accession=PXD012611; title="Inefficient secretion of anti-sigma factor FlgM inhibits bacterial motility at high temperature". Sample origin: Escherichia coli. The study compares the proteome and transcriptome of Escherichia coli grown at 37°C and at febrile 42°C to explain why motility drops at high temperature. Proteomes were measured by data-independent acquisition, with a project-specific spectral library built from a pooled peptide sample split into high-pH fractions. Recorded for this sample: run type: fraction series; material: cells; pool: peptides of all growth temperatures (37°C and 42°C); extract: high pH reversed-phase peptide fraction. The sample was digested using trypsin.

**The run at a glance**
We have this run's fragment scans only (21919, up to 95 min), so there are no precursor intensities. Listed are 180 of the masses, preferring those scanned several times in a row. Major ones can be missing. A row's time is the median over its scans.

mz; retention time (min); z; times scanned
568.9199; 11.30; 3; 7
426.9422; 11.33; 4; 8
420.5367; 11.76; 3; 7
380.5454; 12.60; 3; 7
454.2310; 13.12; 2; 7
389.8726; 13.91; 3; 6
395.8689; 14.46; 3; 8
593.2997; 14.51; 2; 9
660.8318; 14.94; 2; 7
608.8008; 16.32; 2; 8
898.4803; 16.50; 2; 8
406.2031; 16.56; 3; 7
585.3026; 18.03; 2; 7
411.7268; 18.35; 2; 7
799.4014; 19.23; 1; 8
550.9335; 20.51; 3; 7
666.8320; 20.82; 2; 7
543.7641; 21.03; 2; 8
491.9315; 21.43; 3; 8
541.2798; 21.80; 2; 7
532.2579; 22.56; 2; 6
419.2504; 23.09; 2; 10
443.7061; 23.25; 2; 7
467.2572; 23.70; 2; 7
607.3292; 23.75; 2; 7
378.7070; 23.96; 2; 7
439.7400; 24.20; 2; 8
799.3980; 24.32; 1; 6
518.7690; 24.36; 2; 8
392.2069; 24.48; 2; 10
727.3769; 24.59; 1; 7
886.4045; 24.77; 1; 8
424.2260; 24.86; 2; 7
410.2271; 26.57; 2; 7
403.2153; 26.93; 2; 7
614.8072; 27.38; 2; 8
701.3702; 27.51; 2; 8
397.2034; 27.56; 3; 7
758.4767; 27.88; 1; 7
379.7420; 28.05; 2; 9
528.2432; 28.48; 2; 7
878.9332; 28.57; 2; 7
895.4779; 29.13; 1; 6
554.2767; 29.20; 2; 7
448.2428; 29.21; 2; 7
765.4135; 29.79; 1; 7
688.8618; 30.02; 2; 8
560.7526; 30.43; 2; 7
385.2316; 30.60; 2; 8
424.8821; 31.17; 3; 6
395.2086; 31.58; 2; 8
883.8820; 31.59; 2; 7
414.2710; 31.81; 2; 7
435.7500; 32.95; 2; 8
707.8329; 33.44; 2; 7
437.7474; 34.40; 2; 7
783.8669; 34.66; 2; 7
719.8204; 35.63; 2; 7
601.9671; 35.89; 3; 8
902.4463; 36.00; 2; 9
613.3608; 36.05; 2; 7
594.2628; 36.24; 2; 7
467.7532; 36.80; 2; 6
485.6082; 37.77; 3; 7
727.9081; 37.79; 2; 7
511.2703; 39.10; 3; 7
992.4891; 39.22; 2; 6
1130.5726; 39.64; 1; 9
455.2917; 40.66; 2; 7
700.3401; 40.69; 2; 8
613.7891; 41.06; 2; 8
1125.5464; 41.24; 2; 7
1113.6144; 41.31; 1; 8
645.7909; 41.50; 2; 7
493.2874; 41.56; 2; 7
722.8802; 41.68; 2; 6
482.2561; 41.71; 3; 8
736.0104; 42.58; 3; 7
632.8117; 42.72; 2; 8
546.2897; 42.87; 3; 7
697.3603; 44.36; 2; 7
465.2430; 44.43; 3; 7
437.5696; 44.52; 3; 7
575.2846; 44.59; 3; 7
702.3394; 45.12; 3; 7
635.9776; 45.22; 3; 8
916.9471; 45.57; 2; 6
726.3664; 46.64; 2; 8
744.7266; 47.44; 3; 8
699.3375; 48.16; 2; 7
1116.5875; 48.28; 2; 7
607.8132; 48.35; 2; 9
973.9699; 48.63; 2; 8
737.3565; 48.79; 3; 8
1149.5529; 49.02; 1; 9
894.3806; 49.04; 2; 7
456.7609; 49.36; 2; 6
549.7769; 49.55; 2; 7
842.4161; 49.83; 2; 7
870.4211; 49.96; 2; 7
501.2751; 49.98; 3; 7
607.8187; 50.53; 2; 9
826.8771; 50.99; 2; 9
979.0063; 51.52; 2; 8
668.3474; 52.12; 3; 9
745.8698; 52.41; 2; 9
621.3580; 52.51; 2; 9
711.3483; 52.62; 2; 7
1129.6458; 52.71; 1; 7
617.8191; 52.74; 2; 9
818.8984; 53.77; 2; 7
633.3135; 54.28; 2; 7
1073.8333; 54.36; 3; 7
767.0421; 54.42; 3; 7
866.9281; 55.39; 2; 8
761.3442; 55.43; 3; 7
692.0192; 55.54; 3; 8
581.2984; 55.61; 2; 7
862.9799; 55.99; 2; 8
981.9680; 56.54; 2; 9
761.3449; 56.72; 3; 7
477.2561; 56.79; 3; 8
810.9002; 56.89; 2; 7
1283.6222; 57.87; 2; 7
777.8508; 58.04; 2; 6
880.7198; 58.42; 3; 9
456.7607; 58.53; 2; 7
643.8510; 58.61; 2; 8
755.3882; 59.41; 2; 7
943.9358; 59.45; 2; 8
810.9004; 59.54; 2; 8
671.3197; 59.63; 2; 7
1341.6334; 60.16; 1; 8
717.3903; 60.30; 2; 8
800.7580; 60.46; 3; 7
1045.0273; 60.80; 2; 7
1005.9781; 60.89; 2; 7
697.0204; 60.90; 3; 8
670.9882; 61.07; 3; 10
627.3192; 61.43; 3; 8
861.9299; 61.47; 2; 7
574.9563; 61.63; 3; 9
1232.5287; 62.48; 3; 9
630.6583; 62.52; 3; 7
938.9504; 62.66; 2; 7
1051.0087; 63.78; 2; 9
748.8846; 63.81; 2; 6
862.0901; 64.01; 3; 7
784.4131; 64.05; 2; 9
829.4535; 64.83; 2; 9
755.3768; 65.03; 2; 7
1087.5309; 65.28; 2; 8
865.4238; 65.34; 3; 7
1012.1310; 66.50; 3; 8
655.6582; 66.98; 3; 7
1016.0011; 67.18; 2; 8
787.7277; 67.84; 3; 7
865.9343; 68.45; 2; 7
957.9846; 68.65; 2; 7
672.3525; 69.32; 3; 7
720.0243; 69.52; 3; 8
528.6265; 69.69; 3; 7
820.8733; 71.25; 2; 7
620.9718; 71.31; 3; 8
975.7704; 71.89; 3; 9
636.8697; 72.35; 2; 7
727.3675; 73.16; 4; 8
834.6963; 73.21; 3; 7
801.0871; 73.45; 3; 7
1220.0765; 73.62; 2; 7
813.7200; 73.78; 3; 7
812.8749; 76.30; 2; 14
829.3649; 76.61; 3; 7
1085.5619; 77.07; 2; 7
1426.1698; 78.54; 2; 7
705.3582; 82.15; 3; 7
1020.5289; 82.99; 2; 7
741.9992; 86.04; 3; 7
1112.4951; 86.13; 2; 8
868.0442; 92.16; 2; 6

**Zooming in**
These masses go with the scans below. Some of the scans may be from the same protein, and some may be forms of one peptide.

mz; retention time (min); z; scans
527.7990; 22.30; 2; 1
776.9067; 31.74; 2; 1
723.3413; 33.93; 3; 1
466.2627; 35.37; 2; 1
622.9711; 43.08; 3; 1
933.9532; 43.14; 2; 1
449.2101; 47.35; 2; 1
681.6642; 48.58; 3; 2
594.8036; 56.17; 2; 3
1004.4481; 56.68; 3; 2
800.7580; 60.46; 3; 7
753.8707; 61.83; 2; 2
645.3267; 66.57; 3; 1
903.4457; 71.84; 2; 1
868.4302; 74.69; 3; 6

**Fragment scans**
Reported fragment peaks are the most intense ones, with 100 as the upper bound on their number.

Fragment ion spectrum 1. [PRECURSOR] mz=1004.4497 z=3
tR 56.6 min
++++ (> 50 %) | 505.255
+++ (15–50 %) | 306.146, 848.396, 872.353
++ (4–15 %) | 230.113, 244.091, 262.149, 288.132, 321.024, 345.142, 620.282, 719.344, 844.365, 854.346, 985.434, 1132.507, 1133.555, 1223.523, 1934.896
Rank 1: GFTQDDAHIFC[Carbamidomethyl]TEEQIRDEVN[Deamidated]GC[Carbamidomethyl]IR
Posterior probability: 0.90
Source protein: Threonine--tRNA ligase (thrS, Q8XE27)
Peak labels: 505.255: y4, 620.282: y5, 719.344: y6, 848.396: y7, 306.146: b3, 872.353: b8, 985.434: b9, 1132.507: b10, 288.132: b3-H2O, 854.346: b8-H2O, 230.113: TQ internal, 244.091: QD internal, 345.142: TQD internal

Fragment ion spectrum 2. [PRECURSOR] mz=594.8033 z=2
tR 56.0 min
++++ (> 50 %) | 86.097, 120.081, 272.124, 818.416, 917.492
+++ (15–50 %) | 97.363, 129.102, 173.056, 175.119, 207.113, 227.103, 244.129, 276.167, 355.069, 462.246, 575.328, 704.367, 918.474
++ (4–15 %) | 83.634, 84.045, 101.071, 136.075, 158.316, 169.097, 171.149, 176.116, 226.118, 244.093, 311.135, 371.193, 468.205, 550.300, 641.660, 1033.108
Rank 1: no confident match

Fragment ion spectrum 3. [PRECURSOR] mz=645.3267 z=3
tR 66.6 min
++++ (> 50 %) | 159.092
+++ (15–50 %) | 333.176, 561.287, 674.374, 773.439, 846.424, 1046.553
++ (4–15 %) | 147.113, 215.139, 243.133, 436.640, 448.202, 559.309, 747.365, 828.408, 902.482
Rank 1: KLTTDASEWEVLLDGEK
Posterior probability: 0.99
Source protein: UDP-N-acetylmuramate--L-alanyl-gamma-D-glutamyl-meso-2,6-diaminoheptandioate ligase (mpl, P37773)
Peak labels: 147.113: y1, 333.176: y3, 448.202: y4, 561.287: y5, 674.374: y6, 773.439: y7, 902.482: y8, 559.309: b5, 846.424: b8, 828.408: b8-H2O, 215.139: LT internal, 159.092: imm(W)

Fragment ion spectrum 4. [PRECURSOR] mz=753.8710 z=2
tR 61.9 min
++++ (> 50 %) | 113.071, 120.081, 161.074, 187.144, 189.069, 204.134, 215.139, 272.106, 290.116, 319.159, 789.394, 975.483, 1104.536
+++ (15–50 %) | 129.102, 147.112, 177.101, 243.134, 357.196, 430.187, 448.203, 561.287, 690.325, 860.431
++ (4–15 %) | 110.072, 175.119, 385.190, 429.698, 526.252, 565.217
Rank 1: GMTLESVVELEN[Deamidated]GK
Posterior probability: 0.99
Source protein: Spermidine/putrescine import ATP-binding protein PotA (potA, P69876)
Peak labels: 147.112: y1, 204.134: y2, 319.159: y3, 448.203: y4, 561.287: y5, 690.325: y6, 789.394: y7, 975.483: y9, 1104.536: y10, 189.069: b2, 290.116: b3, 129.102: y1-H2O, 430.187: y4-H2O, 272.106: b3-H2O, 385.190: b4-H2O, 161.074: a2, 187.144: TL-CO internal, 215.139: TL internal, 243.134: LE internal

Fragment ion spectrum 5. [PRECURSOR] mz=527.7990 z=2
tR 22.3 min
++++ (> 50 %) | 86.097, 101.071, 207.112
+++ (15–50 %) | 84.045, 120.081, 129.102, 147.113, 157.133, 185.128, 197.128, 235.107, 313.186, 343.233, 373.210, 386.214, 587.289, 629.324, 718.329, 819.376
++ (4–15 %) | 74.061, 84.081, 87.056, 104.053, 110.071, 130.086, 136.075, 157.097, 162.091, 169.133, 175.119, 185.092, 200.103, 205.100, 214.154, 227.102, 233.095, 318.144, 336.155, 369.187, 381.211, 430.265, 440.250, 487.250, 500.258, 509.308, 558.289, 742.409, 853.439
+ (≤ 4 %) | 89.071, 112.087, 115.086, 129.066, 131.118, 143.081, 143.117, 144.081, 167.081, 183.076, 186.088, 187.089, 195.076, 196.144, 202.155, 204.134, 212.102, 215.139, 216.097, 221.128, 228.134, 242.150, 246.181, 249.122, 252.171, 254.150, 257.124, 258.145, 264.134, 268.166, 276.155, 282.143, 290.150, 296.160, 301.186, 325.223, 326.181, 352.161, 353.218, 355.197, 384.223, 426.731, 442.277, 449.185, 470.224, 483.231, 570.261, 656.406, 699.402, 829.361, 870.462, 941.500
Rank 1: LAQIAANPEK
Posterior probability: 0.99
Source protein: Xylulose kinase (xylB, P09099)
Peak labels: 147.113: y1, 276.155: y2, 373.210: y3, 487.250: y4, 558.289: y5, 629.324: y6, 742.409: y7, 870.462: y8, 941.500: y9, 185.128: b2, 313.186: b3, 129.102: y1-H2O, 130.086: y1-NH3, 258.145: y2-H2O, 355.197: y3-H2O, 470.224: y4-NH3, 853.439: y8-NH3, 426.731: y8-H2O++, 296.160: b3-NH3, 157.133: a2, 257.124: AAN internal, 384.223: AQIA internal, 84.045: imm(E-H2O), 84.081: imm(K-NH3), 86.097: imm(L/I), 87.056: imm(N), 101.071: imm(Q)
Likely also present: SFTMSNPNR, charge 2, m/z 527.24; its peaks: 175.119: y1, 235.107: b2, 336.155: b3, 386.214: y3, 500.258: y4, 587.289: y5, 718.329: y6, 819.376: y7

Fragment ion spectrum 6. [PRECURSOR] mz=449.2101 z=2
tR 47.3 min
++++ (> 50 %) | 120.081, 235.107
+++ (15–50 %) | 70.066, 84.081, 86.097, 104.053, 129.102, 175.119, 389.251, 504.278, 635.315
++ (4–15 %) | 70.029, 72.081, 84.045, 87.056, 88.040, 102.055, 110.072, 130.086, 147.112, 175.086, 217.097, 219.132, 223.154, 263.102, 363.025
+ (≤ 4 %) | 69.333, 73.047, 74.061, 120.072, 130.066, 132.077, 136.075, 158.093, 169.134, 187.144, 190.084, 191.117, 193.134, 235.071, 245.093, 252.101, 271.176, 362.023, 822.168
Rank 1: DFMDTLR
Posterior probability: 0.98
Source protein: UPF0178 protein YaiI (yaiI, P0A8D5)
Peak labels: 175.119: y1, 389.251: y3, 504.278: y4, 635.315: y5, 263.102: b2, 158.093: y1-NH3, 271.176: y2-NH3, 245.093: b2-H2O, 88.040: a1, 235.107: a2, 74.061: imm(T), 86.097: imm(L/I), 104.053: imm(M), 120.081: imm(F)

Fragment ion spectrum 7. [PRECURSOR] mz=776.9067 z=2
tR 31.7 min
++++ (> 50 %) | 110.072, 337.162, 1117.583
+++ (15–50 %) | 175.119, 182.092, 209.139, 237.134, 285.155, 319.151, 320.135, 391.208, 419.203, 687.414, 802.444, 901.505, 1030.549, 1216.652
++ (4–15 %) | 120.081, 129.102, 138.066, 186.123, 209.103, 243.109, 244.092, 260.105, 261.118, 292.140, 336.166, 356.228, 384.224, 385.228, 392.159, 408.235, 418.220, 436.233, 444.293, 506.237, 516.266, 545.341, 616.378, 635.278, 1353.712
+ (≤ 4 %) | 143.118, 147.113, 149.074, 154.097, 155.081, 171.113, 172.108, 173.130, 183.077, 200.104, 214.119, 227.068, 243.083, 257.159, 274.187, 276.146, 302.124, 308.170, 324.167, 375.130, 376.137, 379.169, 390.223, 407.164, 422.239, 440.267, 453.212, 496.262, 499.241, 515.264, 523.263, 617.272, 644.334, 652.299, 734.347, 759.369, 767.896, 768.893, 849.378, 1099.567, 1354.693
Rank 1: QAHVSEVDAATGIVR
Posterior probability: 0.99
Source protein: Uncharacterized protein YecR (yecR, P76308)
Peak labels: 175.119: y1, 274.187: y2, 444.293: y4, 545.341: y5, 616.378: y6, 687.414: y7, 802.444: y8, 901.505: y9, 1030.549: y10, 1117.583: y11, 1216.652: y12, 1353.712: y13, 200.104: b2, 337.162: b3, 436.233: b4, 523.263: b5, 652.299: b6, 257.159: y2-NH3, 1099.567: y11-H2O, 182.092: b2-H2O, 183.077: b2-NH3, 319.151: b3-H2O, 320.135: b3-NH3, 418.220: b4-H2O, 419.203: b4-NH3, 506.237: b5-NH3, 635.278: b6-NH3, 734.347: b7-NH3, 849.378: b8-NH3, 172.108: a2, 408.235: a4, 767.896: prec-H2O++, 143.118: GI-CO internal, 171.113: GI internal, 209.103: AH internal, 209.139: HV-CO internal, 237.134: HV internal, 308.170: AHV internal, 324.167: HVS internal, 453.212: HVSE internal, 110.072: imm(H)

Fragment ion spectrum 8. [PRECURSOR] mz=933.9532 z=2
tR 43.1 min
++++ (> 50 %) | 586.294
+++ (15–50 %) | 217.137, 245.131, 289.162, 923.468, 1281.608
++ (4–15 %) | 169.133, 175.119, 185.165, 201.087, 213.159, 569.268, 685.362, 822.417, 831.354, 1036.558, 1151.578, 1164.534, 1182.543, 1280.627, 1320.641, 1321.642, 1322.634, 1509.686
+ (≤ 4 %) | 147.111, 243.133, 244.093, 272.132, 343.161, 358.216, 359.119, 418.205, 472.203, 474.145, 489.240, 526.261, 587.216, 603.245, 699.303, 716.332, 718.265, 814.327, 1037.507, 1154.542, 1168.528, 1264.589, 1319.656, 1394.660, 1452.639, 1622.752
Rank 1: IMLDNEDITHVPAENR
Posterior probability: 0.99
Source protein: Spermidine/putrescine import ATP-binding protein PotA (potA, P69876)
Peak labels: 175.119: y1, 289.162: y2, 418.205: y3, 489.240: y4, 586.294: y5, 685.362: y6, 822.417: y7, 923.468: y8, 1036.558: y9, 1151.578: y10, 1280.627: y11, 1394.660: y12, 1509.686: y13, 245.131: b2, 358.216: b3, 716.332: b6, 831.354: b7, 1182.543: b10, 1281.608: b11, 272.132: y2-NH3, 569.268: b5-H2O, 699.303: b6-NH3, 814.327: b7-NH3, 1164.534: b10-H2O, 1264.589: b11-NH3, 217.137: a2, 1154.542: a10, 201.087: AE internal, 244.093: NE internal, 343.161: LDN internal, 359.119: DNE internal, 472.203: LDNE internal, 474.145: DNED internal

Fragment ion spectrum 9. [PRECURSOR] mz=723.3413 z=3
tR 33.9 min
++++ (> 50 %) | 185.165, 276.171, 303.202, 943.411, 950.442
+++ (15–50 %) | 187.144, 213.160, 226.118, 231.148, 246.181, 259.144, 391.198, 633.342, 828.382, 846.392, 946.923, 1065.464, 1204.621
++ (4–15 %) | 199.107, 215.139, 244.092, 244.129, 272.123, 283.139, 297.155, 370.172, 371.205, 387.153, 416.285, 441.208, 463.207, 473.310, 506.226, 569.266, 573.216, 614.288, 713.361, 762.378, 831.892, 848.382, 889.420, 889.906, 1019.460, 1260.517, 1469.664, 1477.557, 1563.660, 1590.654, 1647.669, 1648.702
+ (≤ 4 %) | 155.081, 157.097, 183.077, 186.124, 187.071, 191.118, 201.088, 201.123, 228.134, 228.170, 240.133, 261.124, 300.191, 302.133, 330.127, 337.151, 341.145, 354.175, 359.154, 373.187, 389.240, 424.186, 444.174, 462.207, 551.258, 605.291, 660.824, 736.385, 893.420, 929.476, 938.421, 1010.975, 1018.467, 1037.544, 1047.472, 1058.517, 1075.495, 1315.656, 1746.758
Rank 1: unassigned

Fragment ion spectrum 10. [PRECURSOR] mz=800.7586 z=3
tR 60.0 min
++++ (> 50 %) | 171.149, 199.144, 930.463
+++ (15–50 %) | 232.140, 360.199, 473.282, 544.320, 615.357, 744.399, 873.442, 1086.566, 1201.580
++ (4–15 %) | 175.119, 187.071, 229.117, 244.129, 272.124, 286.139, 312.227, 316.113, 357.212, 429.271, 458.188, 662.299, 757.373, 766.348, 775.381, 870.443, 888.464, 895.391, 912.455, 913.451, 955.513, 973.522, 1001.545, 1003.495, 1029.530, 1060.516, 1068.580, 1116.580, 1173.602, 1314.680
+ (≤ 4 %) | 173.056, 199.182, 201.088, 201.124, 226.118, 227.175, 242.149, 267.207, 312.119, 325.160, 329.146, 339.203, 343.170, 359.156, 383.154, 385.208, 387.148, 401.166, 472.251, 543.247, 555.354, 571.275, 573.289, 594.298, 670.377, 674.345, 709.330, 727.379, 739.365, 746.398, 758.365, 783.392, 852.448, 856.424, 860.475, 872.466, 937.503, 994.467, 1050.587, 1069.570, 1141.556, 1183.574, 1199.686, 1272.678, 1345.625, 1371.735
Rank 1: unidentified

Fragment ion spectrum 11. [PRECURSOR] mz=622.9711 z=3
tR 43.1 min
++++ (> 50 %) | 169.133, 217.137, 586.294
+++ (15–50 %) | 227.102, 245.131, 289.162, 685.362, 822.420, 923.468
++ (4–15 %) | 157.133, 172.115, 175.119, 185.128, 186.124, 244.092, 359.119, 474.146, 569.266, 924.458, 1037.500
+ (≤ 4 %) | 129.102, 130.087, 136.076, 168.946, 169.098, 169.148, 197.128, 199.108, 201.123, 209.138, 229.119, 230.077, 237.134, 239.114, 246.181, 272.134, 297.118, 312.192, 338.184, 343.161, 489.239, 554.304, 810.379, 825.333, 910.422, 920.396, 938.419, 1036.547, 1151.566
The same neutral mass as scan 8, in a different charge state and at about the same time. Recurring here: scan 8's y1, y2, y4, y5, y6, y7, y8 and y9.
Rank 1: IMLDNEDITHVPAENR
Posterior probability: 0.99
Source protein: Spermidine/putrescine import ATP-binding protein PotA (potA, P69876)
Peak labels: 175.119: y1, 289.162: y2, 489.239: y4, 586.294: y5, 685.362: y6, 822.420: y7, 923.468: y8, 1036.547: y9, 245.131: b2, 272.134: y2-NH3, 217.137: a2, 169.098: PA internal, 169.133: VP-CO internal, 197.128: VP internal, 201.123: LD-CO internal, 209.138: HV-CO internal, 229.119: LD internal, 230.077: DN internal, 237.134: HV internal, 239.114: TH internal, 244.092: NE internal, 338.184: THV internal, 343.161: LDN internal, 359.119: DNE internal, 474.146: DNED internal

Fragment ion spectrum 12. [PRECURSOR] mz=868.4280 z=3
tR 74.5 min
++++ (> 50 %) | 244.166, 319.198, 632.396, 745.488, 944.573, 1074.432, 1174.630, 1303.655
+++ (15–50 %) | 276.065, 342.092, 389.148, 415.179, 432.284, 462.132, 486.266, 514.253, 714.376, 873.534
Rank 1: VN[Deamidated]GELVDAC[Carbamidomethyl]DLIEN[Deamidated]DAQLSIITAK
Posterior probability: 0.80
Source protein: Threonine--tRNA ligase (thrS, Q8XE27), if the peptide is right
Peak labels: 319.198: y3, 432.284: y4, 632.396: y6, 745.488: y7, 873.534: y8, 944.573: y9, 1174.630: y11, 1303.655: y12, 514.253: b5, 1074.432: b10, 276.065: C[Carbamidomethyl]D internal, 389.148: C[Carbamidomethyl]DL internal, 415.179: N[Deamidated]GEL internal, 462.132: DAC[Carbamidomethyl]D internal

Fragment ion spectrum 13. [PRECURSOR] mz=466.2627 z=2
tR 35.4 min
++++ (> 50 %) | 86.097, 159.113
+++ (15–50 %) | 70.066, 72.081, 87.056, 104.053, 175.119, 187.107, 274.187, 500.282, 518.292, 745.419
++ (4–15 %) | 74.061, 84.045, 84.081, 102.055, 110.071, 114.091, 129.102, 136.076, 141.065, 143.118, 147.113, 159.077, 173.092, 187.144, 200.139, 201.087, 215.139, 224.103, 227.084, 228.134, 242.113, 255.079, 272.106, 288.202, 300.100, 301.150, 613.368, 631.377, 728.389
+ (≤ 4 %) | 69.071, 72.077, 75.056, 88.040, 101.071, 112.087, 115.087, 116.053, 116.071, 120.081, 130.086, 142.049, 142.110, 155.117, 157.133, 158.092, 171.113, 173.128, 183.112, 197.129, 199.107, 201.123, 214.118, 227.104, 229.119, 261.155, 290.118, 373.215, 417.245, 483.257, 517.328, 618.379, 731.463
Rank 1: SVNITELR
Posterior probability: 0.99
Source protein: Antitoxin YafN (yafN, Q47156)
Peak labels: 175.119: y1, 288.202: y2, 417.245: y3, 518.292: y4, 631.377: y5, 745.419: y6, 373.215: y6++, 187.107: b2, 301.150: b3, 158.092: y1-NH3, 500.282: y4-H2O, 613.368: y5-H2O, 728.389: y6-NH3, 159.113: a2, 187.144: IT-CO internal, 197.129: IT-H2O internal, 200.139: NI-CO internal, 214.118: VN internal, 215.139: IT internal, 228.134: NI internal, 72.081: imm(V), 74.061: imm(T), 84.045: imm(E-H2O), 86.097: imm(L/I), 87.056: imm(N), 102.055: imm(E), 112.087: imm(R-NH3)

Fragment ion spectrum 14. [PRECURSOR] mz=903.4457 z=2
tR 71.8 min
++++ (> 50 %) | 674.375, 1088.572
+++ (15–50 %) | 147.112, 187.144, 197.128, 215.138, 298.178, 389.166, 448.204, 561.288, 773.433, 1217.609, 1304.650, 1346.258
Relative to scan 3, the neutral mass is about 128.08 Da lighter. The peaks in common include scan 3's y1, y4, y5, y6 and y7.
Rank 1: LTTDASEWEVLLDGEK
Posterior probability: 0.99
Source protein: UDP-N-acetylmuramate--L-alanyl-gamma-D-glutamyl-meso-2,6-diaminoheptandioate ligase (mpl, P37773)
Peak labels: 147.112: y1, 448.204: y4, 561.288: y5, 674.375: y6, 773.433: y7, 1088.572: y9, 1217.609: y10, 1304.650: y11, 215.138: b2, 197.128: b2-H2O, 298.178: b3-H2O, 187.144: a2, 389.166: TTDA internal

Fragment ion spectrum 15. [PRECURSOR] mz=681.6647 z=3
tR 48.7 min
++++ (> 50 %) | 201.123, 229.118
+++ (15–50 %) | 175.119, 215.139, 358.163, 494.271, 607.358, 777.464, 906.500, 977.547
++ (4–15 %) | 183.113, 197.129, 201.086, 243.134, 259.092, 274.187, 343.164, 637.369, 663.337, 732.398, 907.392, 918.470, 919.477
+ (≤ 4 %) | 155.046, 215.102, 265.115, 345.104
Rank 1: VEEINDDNHAEGLIGYVR
Posterior probability: 0.99
Source protein: Spermidine/putrescine import ATP-binding protein PotA (potA, P69876)
Peak labels: 175.119: y1, 274.187: y2, 494.271: y4, 607.358: y5, 777.464: y7, 906.500: y8, 977.547: y9, 229.118: b2, 358.163: b3, 663.337: y12-H2O++, 201.123: a2, 201.086: AE internal, 215.139: EI-CO internal, 243.134: EI internal, 259.092: EE internal, 343.164: IND internal, 345.104: NDD internal

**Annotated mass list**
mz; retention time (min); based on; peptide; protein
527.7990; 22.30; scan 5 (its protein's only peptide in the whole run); LAQIAANPEK; xylB (rests on one peptide)
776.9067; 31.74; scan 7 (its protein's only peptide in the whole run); QAHVSEVDAATGIVR; yecR (rests on one peptide)
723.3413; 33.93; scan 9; unknown; -
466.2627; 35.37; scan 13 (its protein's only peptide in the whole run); SVNITELR; yafN (rests on one peptide)
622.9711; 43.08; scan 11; IMLDNEDITHVPAENR; potA
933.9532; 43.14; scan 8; IMLDNEDITHVPAENR; potA
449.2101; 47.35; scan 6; DFMDTLR; yaiI
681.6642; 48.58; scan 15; VEEINDDNHAEGLIGYVR; potA
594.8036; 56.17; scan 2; unknown; -
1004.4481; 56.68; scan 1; GFTQDDAHIFC[Carbamidomethyl]TEEQIRDEVN[Deamidated]GC[Carbamidomethyl]IR; thrS
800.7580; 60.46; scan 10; unknown; -
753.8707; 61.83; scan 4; GMTLESVVELEN[Deamidated]GK; potA
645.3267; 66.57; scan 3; KLTTDASEWEVLLDGEK; mpl
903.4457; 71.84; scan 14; LTTDASEWEVLLDGEK; mpl
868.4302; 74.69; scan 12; VN[Deamidated]GELVDAC[Carbamidomethyl]DLIEN[Deamidated]DAQLSIITAK (uncertain); thrS, if the peptide is right

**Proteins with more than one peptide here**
- Scans 3 and 14: 2 peptides of UDP-N-acetylmuramate--L-alanyl-gamma-D-glutamyl-meso-2,6-diaminoheptandioate ligase (mpl, P37773). These scans cover residues 251-267 of its 457 residues.
- Scans 4, 8, 11 and 15: 3 peptides of Spermidine/putrescine import ATP-binding protein PotA (potA, P69876). These scans cover residues 74-89, 301-318 and 324-337 of its 378 residues.